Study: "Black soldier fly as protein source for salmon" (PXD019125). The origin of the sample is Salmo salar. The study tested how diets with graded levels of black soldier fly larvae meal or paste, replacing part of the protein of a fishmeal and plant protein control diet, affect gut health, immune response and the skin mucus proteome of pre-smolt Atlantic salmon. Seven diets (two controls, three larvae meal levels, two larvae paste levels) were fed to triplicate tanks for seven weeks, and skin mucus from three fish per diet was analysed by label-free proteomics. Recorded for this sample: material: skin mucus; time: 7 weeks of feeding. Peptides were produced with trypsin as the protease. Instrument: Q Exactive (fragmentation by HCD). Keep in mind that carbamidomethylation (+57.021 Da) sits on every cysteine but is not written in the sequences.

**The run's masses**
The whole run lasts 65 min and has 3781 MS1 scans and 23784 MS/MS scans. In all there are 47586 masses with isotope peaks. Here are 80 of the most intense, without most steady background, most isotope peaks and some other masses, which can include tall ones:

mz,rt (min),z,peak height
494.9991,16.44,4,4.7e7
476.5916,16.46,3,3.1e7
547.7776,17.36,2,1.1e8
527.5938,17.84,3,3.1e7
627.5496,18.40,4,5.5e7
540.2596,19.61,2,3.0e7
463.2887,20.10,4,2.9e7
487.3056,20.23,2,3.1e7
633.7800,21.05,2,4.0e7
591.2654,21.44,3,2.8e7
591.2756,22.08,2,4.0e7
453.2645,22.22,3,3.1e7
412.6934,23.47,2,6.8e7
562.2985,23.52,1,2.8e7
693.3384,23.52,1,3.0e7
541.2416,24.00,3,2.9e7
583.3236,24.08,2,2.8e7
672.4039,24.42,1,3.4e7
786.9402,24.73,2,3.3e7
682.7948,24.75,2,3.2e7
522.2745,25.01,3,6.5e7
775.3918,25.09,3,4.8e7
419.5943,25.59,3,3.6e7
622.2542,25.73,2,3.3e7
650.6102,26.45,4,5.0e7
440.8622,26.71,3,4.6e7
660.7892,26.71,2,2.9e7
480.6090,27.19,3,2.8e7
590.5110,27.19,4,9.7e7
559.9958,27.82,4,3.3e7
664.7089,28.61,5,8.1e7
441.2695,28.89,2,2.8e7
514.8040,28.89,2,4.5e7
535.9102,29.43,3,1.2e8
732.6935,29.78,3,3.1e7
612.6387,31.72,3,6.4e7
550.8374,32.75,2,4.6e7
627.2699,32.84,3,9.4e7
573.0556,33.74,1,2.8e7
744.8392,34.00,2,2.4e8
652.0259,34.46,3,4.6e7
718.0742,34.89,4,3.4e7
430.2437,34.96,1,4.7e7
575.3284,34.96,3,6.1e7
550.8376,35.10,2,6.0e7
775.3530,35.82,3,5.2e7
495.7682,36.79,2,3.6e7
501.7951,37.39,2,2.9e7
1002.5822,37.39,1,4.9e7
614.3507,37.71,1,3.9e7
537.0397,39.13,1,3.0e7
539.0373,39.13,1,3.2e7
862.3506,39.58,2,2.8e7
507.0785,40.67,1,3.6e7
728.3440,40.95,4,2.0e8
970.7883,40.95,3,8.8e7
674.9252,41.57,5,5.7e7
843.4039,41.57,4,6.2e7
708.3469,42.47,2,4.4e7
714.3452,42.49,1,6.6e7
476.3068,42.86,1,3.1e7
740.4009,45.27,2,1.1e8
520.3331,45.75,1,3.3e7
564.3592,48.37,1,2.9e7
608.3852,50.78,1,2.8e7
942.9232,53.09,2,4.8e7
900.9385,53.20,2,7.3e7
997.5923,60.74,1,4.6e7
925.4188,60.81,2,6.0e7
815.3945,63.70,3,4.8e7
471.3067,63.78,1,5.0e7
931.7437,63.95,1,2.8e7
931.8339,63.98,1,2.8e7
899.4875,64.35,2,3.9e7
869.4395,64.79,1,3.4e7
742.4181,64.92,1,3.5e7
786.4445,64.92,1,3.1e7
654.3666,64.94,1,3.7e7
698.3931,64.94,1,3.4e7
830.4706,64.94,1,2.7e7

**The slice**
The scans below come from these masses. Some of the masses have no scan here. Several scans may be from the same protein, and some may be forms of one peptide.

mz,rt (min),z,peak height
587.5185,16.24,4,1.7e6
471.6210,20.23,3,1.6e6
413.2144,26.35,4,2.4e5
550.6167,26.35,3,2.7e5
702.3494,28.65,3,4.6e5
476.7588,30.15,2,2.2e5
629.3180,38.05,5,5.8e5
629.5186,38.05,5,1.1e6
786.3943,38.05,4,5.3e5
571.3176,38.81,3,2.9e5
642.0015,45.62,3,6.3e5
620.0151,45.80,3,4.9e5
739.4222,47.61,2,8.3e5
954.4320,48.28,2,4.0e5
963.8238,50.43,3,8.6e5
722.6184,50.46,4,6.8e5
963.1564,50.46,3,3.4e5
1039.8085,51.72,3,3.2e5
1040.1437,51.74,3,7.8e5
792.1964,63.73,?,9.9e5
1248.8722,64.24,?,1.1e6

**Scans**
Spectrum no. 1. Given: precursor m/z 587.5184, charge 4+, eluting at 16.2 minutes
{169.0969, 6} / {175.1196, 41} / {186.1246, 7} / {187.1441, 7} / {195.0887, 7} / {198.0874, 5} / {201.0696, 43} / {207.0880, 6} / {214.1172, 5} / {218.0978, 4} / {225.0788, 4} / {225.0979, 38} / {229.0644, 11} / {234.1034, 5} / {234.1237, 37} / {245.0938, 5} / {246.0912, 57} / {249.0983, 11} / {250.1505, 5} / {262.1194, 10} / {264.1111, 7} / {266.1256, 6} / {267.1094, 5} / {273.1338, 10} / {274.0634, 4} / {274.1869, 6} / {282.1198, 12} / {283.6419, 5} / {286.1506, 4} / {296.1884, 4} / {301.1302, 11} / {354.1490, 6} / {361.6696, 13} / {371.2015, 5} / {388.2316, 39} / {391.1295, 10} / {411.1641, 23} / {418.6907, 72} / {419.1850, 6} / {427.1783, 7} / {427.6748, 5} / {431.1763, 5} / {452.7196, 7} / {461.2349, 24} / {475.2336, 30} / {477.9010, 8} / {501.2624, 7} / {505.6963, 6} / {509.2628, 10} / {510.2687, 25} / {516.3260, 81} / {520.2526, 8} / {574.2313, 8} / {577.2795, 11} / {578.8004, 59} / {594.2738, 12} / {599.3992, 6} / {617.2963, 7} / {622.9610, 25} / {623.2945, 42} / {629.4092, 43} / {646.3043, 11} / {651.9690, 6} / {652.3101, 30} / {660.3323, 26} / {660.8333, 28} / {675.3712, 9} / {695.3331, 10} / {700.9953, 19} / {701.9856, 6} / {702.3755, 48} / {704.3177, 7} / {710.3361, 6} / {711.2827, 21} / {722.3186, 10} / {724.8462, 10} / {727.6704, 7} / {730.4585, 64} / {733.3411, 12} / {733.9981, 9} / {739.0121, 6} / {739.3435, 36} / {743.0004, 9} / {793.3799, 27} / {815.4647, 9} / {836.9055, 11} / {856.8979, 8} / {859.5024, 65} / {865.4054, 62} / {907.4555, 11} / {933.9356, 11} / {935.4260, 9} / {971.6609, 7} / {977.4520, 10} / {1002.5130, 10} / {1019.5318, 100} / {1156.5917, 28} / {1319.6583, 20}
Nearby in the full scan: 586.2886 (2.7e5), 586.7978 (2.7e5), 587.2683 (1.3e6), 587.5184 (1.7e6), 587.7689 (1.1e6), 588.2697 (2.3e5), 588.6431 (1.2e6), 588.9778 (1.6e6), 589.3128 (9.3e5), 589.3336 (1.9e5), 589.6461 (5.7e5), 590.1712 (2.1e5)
Sequence: MNFSHGSHEYHCETIKNVR with an M+1 precursor (confidence 0.99)
Protein: Pyruvate kinase (LOC106587214, A0A1S3PT31)
Interpreted peaks: 175.1196 is y1 | 274.1869 is y2 | 388.2316 is y3 | 516.3260 is y4 | 629.4092 is y5 | 730.4585 is y6 | 859.5024 is y7 | 1019.5318 is y8 | 510.2687 is y8^2 | 1156.5917 is y9 | 578.8004 is y9^2 | 1319.6583 is y10 | 660.3323 is y10^2 | 724.8462 is y11^2 | 793.3799 is y12^2 | 836.9055 is y13^2 | 865.4054 is y14^2 | 577.2795 is y14^3 | 933.9356 is y15^2 | 622.9610 is y15^3 | 977.4520 is y16^2 | 651.9690 is y16^3 | 700.9953 is y17^3 | 739.0121 is y18^3 | 246.0912 is b2 | 371.2015 is y3-NH3 | 250.1505 is y4-NH3^2 | 1002.5130 is y8-NH3 | 501.2624 is y8-H2O^2 | 856.8979 is y14-NH3^2 | 229.0644 is b2-NH3 | 505.6963 is b9-NH3^2 | 218.0978 is a2 | 186.1246 is NV-CO internal | 195.0887 is HG internal | 207.0880 is SH-H2O internal | 214.1172 is NV internal | 225.0979 is SH internal | 234.1237 is NF-CO internal | 249.0983 is HE-H2O internal | 262.1194 is NF internal | 264.1111 is SHG-H2O internal | 267.1094 is HE internal | 273.1338 is YH-CO internal | 282.1198 is SHG internal | 301.1302 is YH internal | 391.1295 is CET internal | 411.1641 is GSHE internal | 623.2945 is y15^3 iso1 | 660.8333 is y10^2 iso1 | 739.3435 is y18^3 iso1

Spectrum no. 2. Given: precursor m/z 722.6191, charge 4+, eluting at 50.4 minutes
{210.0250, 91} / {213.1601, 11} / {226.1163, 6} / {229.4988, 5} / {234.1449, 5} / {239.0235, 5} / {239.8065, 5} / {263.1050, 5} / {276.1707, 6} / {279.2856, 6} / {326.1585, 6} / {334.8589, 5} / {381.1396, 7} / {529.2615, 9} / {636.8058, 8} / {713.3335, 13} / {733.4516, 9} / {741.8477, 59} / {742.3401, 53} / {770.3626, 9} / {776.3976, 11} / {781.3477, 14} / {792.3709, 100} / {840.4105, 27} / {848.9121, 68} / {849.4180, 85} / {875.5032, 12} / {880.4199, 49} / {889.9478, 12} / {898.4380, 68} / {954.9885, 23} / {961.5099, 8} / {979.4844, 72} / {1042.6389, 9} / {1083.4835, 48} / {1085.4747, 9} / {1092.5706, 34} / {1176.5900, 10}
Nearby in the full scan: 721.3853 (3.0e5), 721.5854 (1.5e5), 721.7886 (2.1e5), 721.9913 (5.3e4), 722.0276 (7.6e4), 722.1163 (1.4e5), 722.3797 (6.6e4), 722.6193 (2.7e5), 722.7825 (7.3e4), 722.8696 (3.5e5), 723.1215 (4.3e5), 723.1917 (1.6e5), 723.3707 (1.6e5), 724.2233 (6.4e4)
Sequence: GFFKEGDVVIVLTGWRPGSGYTNTMR (confidence 0.90)
Protein: Pyruvate kinase (LOC106587214, A0A1S3PT31)
Interpreted peaks: 1083.4835 is y10 | 713.3335 is y12^2 | 741.8477 is y13^2 | 792.3709 is y14^2 | 848.9121 is y15^2 | 898.4380 is y16^2 | 954.9885 is y17^2 | 781.3477 is b7 | 880.4199 is b8 | 979.4844 is b9 | 1092.5706 is b10 | 213.1601 is VI internal | 276.1707 is FK internal | 849.4180 is y15^2 iso1

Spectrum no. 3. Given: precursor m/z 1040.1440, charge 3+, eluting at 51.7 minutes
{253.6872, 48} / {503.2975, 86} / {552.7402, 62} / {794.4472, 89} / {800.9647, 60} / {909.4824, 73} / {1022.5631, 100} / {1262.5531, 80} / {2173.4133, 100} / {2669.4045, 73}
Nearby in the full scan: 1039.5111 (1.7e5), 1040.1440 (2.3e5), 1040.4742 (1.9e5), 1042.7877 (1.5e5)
Sequence: LTLDDAYQENCDEDNLWLDYKNITR with an M+1 precursor (confidence 0.60)
Protein: Pyruvate kinase (LOC106587214, A0A1S3PT31), if the peptide is right
Interpreted peaks: 503.2975 is y4 | 794.4472 is y6 | 909.4824 is y7 | 1022.5631 is y8

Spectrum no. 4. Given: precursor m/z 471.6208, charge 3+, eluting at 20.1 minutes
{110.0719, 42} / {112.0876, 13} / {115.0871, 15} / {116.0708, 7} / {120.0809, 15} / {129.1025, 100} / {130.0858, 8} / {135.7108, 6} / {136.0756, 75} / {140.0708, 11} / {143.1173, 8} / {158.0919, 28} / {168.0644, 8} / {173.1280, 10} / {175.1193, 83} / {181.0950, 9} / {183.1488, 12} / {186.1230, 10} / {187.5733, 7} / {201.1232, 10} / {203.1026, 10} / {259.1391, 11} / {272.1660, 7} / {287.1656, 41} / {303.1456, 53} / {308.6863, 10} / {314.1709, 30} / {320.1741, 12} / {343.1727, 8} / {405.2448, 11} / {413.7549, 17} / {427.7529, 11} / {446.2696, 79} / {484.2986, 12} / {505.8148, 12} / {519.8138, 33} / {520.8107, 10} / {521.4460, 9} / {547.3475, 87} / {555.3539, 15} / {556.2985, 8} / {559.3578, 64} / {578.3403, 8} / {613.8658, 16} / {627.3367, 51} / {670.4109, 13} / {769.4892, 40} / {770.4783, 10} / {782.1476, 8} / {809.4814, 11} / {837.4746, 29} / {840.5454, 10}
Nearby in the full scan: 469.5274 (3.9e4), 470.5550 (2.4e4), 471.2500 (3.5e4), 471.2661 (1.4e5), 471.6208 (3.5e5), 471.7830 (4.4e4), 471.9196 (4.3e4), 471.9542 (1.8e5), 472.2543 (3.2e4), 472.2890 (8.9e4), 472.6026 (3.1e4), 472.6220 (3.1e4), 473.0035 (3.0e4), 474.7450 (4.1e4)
Sequence: YRPRAPIIAVTR (confidence 0.99)
Protein: Pyruvate kinase (LOC106587214, A0A1S3PT31)
Interpreted peaks: 175.1193 is y1 | 446.2696 is y4 | 559.3578 is y5 | 769.4892 is y7 | 840.5454 is y8 | 547.3475 is y10^2 | 320.1741 is b2 | 287.1656 is b4^2 | 427.7529 is b7^2 | 484.2986 is b8^2 | 519.8138 is b9^2 | 158.0919 is y1-NH3 | 259.1391 is y2-NH3 | 303.1456 is b2-NH3 | 556.2985 is b4-NH3 | 627.3367 is b5-NH3 | 314.1709 is b5-NH3^2 | 837.4746 is b7-NH3 | 173.1280 is VT-CO internal | 201.1232 is VT internal | 112.0876 is immonium R-NH3 | 136.0756 is immonium Y

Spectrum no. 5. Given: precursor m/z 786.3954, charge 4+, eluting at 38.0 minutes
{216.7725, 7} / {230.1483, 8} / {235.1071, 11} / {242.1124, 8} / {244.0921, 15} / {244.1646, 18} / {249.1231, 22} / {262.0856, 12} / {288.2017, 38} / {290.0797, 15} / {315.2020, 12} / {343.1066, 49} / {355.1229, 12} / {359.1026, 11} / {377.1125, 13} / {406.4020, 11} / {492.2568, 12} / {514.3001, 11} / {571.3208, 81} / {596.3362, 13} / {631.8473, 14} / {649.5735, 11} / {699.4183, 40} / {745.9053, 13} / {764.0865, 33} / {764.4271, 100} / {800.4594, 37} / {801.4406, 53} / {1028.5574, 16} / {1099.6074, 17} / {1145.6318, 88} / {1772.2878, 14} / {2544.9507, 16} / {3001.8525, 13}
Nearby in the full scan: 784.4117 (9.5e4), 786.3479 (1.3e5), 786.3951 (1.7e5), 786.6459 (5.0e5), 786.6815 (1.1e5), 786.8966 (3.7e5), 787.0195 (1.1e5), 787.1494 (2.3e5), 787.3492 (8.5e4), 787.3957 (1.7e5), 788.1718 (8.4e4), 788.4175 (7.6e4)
Sequence: EACESFEPGSIHYRPVAIALDTKGPEIR (confidence 0.90)
Protein: Pyruvate kinase (LOC106587214, A0A1S3PT31)
Interpreted peaks: 288.2017 is y2 | 514.3001 is y4 | 571.3208 is y5 | 699.4183 is y6 | 800.4594 is y7 | 1028.5574 is y9 | 1099.6074 is y10 | 1145.6318 is y21^2 | 764.0865 is y21^3 | 343.1066 is b3-H2O | 230.1483 is TK internal | 235.1071 is SF internal | 242.1124 is PGS internal | 262.0856 is CE-CO internal | 290.0797 is CE internal | 359.1026 is CES-H2O internal | 377.1125 is CES internal | 492.2568 is PGSIH internal

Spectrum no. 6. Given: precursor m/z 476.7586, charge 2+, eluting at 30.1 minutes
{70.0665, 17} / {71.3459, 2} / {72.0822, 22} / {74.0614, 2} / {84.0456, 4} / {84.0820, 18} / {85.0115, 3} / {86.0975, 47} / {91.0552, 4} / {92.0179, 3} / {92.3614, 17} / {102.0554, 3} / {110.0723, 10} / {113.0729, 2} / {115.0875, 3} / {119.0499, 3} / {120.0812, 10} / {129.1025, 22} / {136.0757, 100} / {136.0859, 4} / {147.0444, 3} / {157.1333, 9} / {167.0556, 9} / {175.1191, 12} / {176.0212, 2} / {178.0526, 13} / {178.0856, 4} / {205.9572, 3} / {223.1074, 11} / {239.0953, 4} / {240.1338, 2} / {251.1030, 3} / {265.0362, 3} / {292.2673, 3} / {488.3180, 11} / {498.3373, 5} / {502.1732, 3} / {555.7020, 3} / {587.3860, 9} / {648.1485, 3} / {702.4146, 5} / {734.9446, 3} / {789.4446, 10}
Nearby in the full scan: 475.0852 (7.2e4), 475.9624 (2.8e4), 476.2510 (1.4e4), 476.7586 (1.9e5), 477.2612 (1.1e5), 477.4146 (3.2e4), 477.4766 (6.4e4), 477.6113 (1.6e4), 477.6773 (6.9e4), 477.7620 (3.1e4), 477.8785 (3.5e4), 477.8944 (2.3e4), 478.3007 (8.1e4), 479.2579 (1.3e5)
Sequence: YSDVSLLR (confidence 0.99)
Protein: Matrin-3 (zgc:152816, A0A1S3L2L4)
Interpreted peaks: 175.1191 is y1 | 488.3180 is y4 | 587.3860 is y5 | 702.4146 is y6 | 789.4446 is y7 | 251.1030 is b2 | 223.1074 is a2 | 72.0822 is immonium V | 86.0975 is immonium L/I | 136.0757 is immonium Y

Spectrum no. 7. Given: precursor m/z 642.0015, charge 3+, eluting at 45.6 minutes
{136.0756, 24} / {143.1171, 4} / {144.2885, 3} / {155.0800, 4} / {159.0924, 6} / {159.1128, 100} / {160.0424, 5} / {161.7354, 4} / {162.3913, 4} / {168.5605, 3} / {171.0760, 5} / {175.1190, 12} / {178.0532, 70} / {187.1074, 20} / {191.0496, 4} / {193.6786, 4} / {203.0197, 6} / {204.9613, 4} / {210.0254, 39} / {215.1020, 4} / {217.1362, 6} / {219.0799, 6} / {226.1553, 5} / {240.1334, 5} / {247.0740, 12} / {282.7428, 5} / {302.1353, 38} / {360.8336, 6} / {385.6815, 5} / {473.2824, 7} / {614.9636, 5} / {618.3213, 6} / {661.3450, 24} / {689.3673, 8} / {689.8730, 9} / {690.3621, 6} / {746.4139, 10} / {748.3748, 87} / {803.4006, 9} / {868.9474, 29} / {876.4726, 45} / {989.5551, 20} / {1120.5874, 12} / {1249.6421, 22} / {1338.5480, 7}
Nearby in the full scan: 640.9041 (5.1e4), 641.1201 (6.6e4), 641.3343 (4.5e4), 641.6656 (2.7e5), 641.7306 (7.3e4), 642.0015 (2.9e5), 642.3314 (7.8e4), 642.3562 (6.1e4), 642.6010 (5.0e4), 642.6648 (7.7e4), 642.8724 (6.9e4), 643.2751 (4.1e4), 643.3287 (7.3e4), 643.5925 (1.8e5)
Sequence: SVDMLKEMIKSGMNIAR with an M+1 precursor (confidence 0.99)
Protein: Pyruvate kinase (LOC106587214, A0A1S3PT31)
Interpreted peaks: 175.1190 is y1 | 473.2824 is y4 | 661.3450 is y6 | 748.3748 is y7 | 876.4726 is y8 | 989.5551 is y9 | 1120.5874 is y10 | 1249.6421 is y11 | 689.3673 is y12^2 | 868.9474 is y15^2 | 187.1074 is b2 | 302.1353 is b3 | 803.4006 is b7 | 159.1128 is a2 | 215.1020 is VD internal | 219.0799 is DM-CO internal | 247.0740 is DM internal | 689.8730 is y12^2 iso1

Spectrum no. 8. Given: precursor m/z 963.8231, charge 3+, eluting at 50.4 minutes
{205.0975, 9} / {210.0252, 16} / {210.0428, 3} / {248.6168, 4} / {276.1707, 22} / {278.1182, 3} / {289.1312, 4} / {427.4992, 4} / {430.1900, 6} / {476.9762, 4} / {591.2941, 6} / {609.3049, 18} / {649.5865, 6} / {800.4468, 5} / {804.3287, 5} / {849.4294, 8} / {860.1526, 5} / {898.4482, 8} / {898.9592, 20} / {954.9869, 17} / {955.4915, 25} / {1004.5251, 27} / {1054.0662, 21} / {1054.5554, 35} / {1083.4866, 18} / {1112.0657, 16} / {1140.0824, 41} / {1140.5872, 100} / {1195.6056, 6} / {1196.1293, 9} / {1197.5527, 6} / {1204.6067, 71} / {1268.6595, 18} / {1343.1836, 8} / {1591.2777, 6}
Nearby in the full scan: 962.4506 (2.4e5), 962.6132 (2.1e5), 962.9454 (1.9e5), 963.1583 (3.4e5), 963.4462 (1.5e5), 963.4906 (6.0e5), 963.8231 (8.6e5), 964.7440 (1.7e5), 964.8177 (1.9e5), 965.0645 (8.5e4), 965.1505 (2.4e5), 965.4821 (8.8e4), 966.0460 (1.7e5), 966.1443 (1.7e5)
Sequence: GFFKEGDVVIVLTGWRPGSGYTNTMR with an M+2 precursor (confidence 0.90)
Protein: Pyruvate kinase (LOC106587214, A0A1S3PT31)
Interpreted peaks: 1083.4866 is y10 | 898.4482 is y16^2 | 954.9869 is y17^2 | 1004.5251 is y18^2 | 1054.0662 is y19^2 | 1140.0824 is y21^2 | 1204.6067 is y22^2 | 1268.6595 is y23^2 | 205.0975 is b2 | 609.3049 is b5 | 289.1312 is y2-NH3 | 1195.6056 is y22-H2O^2 | 591.2941 is b5-H2O | 276.1707 is FK internal | 430.1900 is KEGD internal | 955.4915 is y17^2 iso1 | 1140.5872 is y21^2 iso1

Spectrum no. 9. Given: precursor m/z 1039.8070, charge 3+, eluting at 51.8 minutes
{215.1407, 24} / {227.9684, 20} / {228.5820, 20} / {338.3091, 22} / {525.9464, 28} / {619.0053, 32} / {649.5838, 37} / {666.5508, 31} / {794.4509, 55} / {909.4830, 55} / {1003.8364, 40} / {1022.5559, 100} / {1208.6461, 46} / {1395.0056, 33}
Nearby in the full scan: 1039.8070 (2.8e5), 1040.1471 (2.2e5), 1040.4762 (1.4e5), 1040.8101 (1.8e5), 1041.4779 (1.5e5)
Sequence: LTLDDAYQENCDEDNLWLDYKNITR (confidence 0.60)
Protein: Pyruvate kinase (LOC106587214, A0A1S3PT31), if the peptide is right
Interpreted peaks: 794.4509 is y6 | 909.4830 is y7 | 1022.5559 is y8 | 1208.6461 is y9 | 215.1407 is b2

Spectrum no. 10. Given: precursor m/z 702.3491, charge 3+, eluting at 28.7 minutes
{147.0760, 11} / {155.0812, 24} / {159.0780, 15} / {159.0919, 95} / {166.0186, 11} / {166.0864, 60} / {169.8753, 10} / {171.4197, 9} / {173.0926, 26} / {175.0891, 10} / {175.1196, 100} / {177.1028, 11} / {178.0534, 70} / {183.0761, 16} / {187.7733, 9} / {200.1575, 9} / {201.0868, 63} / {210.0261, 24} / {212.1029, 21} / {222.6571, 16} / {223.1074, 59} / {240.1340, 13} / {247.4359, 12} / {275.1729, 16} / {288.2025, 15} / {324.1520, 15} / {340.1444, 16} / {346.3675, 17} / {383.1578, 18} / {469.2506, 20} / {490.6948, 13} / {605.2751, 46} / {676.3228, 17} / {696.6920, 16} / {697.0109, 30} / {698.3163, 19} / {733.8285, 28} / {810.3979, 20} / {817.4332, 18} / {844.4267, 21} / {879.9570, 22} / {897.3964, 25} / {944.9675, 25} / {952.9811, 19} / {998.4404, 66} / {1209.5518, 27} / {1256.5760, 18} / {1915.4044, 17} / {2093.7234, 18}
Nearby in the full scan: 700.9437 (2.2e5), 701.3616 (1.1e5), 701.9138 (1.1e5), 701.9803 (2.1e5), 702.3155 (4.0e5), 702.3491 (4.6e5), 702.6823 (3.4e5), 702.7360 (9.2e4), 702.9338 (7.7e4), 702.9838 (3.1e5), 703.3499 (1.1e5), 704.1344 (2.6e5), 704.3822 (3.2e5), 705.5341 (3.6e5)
Sequence: EAEAAMFHRQVFEDLRR (confidence 0.65)
Protein: Pyruvate kinase (LOC106587214, A0A1S3PT31), if the peptide is right
Interpreted peaks: 175.1196 is y1 | 222.6571 is y3^2 | 817.4332 is y12^2 | 952.9811 is y15^2 | 201.0868 is b2 | 844.4267 is y13-NH3^2 | 879.9570 is y14-NH3^2 | 183.0761 is b2-H2O | 383.1578 is b4-H2O | 173.0926 is a2

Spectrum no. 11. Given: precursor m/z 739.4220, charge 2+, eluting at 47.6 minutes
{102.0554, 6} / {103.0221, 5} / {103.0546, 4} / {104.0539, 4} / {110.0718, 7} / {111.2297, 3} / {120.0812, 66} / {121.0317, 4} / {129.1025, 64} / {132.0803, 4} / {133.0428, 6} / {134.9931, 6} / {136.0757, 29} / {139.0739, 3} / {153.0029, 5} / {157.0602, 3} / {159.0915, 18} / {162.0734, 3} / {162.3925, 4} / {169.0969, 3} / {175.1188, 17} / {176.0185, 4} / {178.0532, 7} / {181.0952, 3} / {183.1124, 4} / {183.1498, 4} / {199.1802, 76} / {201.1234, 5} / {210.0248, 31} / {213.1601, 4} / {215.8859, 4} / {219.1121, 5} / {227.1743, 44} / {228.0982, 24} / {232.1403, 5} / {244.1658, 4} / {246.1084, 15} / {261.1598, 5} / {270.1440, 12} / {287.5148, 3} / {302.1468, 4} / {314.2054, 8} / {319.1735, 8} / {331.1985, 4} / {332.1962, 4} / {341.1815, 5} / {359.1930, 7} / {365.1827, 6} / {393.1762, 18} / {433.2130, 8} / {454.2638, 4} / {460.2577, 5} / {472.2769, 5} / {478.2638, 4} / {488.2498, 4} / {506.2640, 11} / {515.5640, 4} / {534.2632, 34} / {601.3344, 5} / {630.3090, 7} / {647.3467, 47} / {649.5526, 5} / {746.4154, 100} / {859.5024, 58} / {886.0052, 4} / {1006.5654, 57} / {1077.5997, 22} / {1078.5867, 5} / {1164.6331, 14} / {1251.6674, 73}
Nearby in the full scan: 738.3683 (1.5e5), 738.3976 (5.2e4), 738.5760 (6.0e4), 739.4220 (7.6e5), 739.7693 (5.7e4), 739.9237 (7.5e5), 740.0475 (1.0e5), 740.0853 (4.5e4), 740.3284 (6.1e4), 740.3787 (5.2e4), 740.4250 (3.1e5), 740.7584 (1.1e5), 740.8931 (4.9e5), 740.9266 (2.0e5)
Sequence: ILSSAFIVLTNSGR (confidence 0.99)
Protein: Pyruvate kinase (LOC106587214, A0A1S3PT31)
Interpreted peaks: 175.1188 is y1 | 232.1403 is y2 | 319.1735 is y3 | 433.2130 is y4 | 534.2632 is y5 | 647.3467 is y6 | 746.4154 is y7 | 859.5024 is y8 | 1006.5654 is y9 | 1077.5997 is y10 | 1164.6331 is y11 | 1251.6674 is y12 | 227.1743 is b2 | 314.2054 is b3 | 472.2769 is b5 | 302.1468 is y3-NH3 | 454.2638 is b5-H2O | 601.3344 is b6-H2O | 199.1802 is a2 | 183.1124 is LS-H2O internal | 201.1234 is LS internal | 213.1601 is IV internal | 219.1121 is AF internal | 228.0982 is SSA-H2O internal | 246.1084 is SSA internal | 261.1598 is FI internal | 332.1962 is AFI internal | 359.1930 is LSSA internal | 393.1762 is SSAF internal | 120.0812 is immonium F

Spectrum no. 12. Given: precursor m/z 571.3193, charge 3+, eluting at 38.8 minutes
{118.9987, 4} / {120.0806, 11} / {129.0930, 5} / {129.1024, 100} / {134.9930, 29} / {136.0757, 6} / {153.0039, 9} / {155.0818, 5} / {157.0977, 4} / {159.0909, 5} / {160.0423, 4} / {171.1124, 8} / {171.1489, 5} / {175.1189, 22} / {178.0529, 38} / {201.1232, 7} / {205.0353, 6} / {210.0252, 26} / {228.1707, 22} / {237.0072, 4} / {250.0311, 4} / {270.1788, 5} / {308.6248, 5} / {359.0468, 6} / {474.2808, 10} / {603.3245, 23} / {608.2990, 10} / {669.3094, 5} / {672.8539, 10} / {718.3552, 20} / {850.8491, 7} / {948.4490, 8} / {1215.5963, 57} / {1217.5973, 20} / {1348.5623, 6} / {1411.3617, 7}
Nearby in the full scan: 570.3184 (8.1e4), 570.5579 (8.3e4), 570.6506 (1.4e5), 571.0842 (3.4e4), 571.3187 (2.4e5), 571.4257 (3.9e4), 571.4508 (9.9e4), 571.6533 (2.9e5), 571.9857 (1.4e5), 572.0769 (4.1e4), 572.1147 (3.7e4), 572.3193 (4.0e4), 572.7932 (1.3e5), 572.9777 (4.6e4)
Sequence: LGVVKPGLTEDELWR (confidence 0.99)
Protein: Sidoreflexin (LOC106577244, A0A1S3N5R0)
Interpreted peaks: 175.1189 is y1 | 474.2808 is y3 | 603.3245 is y4 | 718.3552 is y5 | 948.4490 is y7 | 1215.5963 is y10 | 608.2990 is y10^2 | 171.1124 is b2 | 270.1788 is b3 | 159.0909 is immonium W

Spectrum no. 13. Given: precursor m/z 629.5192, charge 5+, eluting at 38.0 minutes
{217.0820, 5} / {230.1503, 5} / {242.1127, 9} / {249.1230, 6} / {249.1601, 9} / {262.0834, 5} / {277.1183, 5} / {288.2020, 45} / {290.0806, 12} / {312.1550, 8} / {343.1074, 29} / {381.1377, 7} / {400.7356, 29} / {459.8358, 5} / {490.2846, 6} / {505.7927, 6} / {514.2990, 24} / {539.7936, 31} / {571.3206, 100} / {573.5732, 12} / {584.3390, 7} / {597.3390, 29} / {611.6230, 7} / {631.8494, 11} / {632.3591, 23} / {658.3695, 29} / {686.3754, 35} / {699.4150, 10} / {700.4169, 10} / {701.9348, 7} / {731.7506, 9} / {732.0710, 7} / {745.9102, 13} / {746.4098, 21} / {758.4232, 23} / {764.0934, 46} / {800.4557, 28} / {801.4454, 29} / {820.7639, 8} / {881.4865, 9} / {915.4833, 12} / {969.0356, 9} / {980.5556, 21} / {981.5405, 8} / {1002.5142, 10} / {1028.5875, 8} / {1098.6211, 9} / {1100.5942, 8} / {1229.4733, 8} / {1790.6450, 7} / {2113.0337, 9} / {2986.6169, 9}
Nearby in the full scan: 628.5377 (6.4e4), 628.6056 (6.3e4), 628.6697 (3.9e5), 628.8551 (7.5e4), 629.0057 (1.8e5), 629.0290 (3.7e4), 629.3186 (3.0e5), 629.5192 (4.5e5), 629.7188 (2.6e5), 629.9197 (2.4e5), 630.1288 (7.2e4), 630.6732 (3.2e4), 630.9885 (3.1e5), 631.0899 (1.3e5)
Sequence: EACESFEPGSIHYRPVAIALDTKGPEIR with an M+1 precursor (confidence 0.90)
Protein: Pyruvate kinase (LOC106587214, A0A1S3PT31)
Interpreted peaks: 288.2020 is y2 | 514.2990 is y4 | 571.3206 is y5 | 699.4150 is y6 | 800.4557 is y7 | 400.7356 is y7^2 | 915.4833 is y8 | 1028.5875 is y9 | 731.7506 is y20^3 | 764.0934 is y21^3 | 505.7927 is y9-H2O^2 | 343.1074 is b3-H2O | 217.0820 is ES internal | 230.1503 is TK internal | 242.1127 is PGS internal | 249.1230 is FE-CO internal | 262.0834 is CE-CO internal | 277.1183 is FE internal | 290.0806 is CE internal | 700.4169 is y6 iso1

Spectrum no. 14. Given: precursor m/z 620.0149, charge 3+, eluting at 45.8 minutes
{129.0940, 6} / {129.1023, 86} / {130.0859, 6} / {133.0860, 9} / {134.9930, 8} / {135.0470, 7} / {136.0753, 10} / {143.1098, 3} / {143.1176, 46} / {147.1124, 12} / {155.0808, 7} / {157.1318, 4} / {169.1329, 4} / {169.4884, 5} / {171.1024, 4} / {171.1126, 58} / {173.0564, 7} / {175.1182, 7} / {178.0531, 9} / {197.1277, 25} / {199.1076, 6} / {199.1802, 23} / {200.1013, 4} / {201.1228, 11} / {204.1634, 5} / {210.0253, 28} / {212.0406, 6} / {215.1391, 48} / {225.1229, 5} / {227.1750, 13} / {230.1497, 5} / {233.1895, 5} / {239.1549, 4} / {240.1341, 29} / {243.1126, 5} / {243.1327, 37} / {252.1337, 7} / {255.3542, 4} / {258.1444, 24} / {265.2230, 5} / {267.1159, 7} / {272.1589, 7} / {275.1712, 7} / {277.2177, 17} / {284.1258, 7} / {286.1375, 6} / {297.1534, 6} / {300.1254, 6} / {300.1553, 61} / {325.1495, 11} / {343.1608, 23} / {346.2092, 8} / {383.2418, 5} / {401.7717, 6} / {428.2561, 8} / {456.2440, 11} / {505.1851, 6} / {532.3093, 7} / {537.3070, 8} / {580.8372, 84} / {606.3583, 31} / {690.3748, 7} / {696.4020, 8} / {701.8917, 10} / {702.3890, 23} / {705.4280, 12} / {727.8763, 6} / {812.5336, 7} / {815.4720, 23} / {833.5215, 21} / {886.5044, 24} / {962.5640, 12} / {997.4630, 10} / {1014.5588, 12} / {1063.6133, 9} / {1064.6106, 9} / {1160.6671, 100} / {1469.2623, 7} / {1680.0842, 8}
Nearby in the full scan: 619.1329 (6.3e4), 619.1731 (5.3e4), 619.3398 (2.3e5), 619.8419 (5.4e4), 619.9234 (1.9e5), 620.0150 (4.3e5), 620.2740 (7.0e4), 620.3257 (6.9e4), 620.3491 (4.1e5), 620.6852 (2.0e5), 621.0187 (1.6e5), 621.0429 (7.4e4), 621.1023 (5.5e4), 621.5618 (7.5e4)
Sequence: GDLGIEIPTEKVFLAQK (confidence 0.80); GDLGIEIPTEKVFIAQK (confidence 0.15)
Protein: Pyruvate kinase (LOC106587214, A0A1S3PT31)
Interpreted peaks under the best match: 147.1124 is y1 | 275.1712 is y2 | 346.2092 is y3 | 230.1497 is y4^2 | 606.3583 is y5 | 705.4280 is y6 | 833.5215 is y7 | 962.5640 is y8 | 1063.6133 is y9 | 532.3093 is y9^2 | 1160.6671 is y10 | 580.8372 is y10^2 | 173.0564 is b2 | 286.1375 is b3 | 343.1608 is b4 | 456.2440 is b5 | 129.1023 is y1-H2O | 130.0859 is y1-NH3 | 325.1495 is b4-H2O | 258.1444 is a3 | 300.1553 is GIE internal | 1064.6106 is y9 iso1

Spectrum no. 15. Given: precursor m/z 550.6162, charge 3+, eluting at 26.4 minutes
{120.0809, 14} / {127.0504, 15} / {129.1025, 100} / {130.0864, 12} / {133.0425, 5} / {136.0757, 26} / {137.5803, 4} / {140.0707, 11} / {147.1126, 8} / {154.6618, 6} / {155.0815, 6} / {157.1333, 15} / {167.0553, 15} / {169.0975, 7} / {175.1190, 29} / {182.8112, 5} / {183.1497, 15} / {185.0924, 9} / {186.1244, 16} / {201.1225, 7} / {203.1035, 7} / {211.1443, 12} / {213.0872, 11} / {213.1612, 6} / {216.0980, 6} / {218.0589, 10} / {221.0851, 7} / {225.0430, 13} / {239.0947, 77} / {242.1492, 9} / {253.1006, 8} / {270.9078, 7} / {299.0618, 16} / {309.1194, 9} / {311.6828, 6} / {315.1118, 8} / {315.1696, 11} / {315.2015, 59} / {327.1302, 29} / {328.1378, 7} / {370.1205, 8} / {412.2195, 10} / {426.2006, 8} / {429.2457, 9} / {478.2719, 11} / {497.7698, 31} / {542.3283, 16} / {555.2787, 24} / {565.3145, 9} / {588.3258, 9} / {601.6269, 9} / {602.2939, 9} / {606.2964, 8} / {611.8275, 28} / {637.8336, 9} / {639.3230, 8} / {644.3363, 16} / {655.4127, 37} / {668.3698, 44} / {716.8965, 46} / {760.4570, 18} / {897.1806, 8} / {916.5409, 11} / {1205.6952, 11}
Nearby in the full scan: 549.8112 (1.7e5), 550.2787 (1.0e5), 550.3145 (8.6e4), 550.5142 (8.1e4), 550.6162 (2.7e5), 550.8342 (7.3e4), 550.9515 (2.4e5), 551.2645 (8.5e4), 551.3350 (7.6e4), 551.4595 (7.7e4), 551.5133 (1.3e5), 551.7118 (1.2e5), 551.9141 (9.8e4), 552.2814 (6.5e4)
Sequence: CGPLIDLCRGPHVR (confidence 0.99)
Protein: threonine--tRNA ligase (LOC106595073, A0ABM3EB48)
Interpreted peaks: 175.1190 is y1 | 565.3145 is y5 | 497.7698 is y8^2 | 555.2787 is y9^2 | 611.8275 is y10^2 | 668.3698 is y11^2 | 716.8965 is y12^2 | 218.0589 is b2 | 315.1118 is b3 | 133.0425 is a1

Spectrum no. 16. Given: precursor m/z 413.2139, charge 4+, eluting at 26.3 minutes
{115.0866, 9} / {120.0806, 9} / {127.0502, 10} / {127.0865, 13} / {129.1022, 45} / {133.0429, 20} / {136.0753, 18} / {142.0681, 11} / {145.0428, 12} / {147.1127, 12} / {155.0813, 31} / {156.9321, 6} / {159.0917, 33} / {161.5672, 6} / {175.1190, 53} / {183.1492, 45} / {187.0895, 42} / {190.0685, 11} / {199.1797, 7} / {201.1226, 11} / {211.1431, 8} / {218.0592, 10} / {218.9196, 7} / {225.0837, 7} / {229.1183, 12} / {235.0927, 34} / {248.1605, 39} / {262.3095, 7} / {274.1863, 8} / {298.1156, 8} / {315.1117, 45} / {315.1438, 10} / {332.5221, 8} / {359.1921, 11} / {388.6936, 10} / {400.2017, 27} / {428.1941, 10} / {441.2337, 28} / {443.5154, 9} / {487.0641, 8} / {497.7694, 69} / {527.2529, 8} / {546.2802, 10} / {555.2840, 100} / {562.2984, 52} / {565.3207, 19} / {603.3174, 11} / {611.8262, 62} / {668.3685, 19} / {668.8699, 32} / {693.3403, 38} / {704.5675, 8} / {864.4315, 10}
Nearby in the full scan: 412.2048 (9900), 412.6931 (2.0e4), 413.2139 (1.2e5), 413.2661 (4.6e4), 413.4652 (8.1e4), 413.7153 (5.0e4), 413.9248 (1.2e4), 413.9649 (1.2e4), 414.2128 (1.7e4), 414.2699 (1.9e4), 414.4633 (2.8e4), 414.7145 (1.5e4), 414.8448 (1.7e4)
Same neutral mass as scan 15, at another charge and at about the same time. Shared peaks include scan 15's b2, b3, y1, y5, y8^2, y9^2, y10^2 and y11^2.
Sequence: CGPLIDLCRGPHVR (confidence 0.99)
Protein: threonine--tRNA ligase (LOC106595073, A0ABM3EB48)
Interpreted peaks: 175.1190 is y1 | 274.1863 is y2 | 565.3207 is y5 | 441.2337 is y7^2 | 497.7694 is y8^2 | 555.2840 is y9^2 | 611.8262 is y10^2 | 668.3685 is y11^2 | 218.0592 is b2 | 315.1117 is b3 | 428.1941 is b4 | 864.4315 is y7-NH3 | 546.2802 is y9-H2O^2 | 603.3174 is y10-NH3^2 | 133.0429 is a1 | 400.2017 is a4 | 127.0865 is GP-CO internal | 155.0813 is GP internal | 183.1492 is PL-CO internal | 201.1226 is ID-CO internal | 211.1431 is PL internal | 229.1183 is ID internal

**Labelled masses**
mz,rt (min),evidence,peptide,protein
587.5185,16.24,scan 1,MNFSHGSHEYHCETIKNVR with an M+1 precursor,Pyruvate kinase (A0A1S3PT31)
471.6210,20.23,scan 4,YRPRAPIIAVTR,Pyruvate kinase (A0A1S3PT31)
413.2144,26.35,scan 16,CGPLIDLCRGPHVR,threonine--tRNA ligase (A0ABM3EB48)
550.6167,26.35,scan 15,CGPLIDLCRGPHVR,threonine--tRNA ligase (A0ABM3EB48)
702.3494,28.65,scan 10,EAEAAMFHRQVFEDLRR (uncertain),"Pyruvate kinase (A0A1S3PT31), if the peptide is right"
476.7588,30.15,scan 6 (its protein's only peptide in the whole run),YSDVSLLR,Matrin-3 (A0A1S3L2L4) (rests on one peptide)
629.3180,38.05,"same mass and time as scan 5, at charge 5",EACESFEPGSIHYRPVAIALDTKGPEIR,Pyruvate kinase (A0A1S3PT31)
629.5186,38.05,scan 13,EACESFEPGSIHYRPVAIALDTKGPEIR with an M+1 precursor,Pyruvate kinase (A0A1S3PT31)
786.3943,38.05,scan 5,EACESFEPGSIHYRPVAIALDTKGPEIR,Pyruvate kinase (A0A1S3PT31)
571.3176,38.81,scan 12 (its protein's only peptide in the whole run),LGVVKPGLTEDELWR,Sidoreflexin (A0A1S3N5R0) (rests on one peptide)
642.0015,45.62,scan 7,SVDMLKEMIKSGMNIAR with an M+1 precursor,Pyruvate kinase (A0A1S3PT31)
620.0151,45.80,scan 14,GDLGIEIPTEKVFLAQK (I or L uncertain),Pyruvate kinase (A0A1S3PT31)
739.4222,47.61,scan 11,ILSSAFIVLTNSGR,Pyruvate kinase (A0A1S3PT31)
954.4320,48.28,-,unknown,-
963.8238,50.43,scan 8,GFFKEGDVVIVLTGWRPGSGYTNTMR with an M+2 precursor,Pyruvate kinase (A0A1S3PT31)
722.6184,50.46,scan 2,GFFKEGDVVIVLTGWRPGSGYTNTMR,Pyruvate kinase (A0A1S3PT31)
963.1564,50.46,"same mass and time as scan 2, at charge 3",GFFKEGDVVIVLTGWRPGSGYTNTMR,Pyruvate kinase (A0A1S3PT31)
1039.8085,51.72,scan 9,LTLDDAYQENCDEDNLWLDYKNITR (uncertain),"Pyruvate kinase (A0A1S3PT31), if the peptide is right"
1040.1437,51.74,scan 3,LTLDDAYQENCDEDNLWLDYKNITR with an M+1 precursor (uncertain),"Pyruvate kinase (A0A1S3PT31), if the peptide is right"
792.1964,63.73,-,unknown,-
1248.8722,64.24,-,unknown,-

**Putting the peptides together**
- Scans 1, 2, 4, 5, 7, 8, 11, 13 and 14: 7 peptides of Pyruvate kinase (LOC106587214, A0A1S3PT31). These scans cover residues 160-223, 398-414, 526-539, 547-558 and 604-629 of its 634 residues. Scans 3, 9 and 10 may belong here too.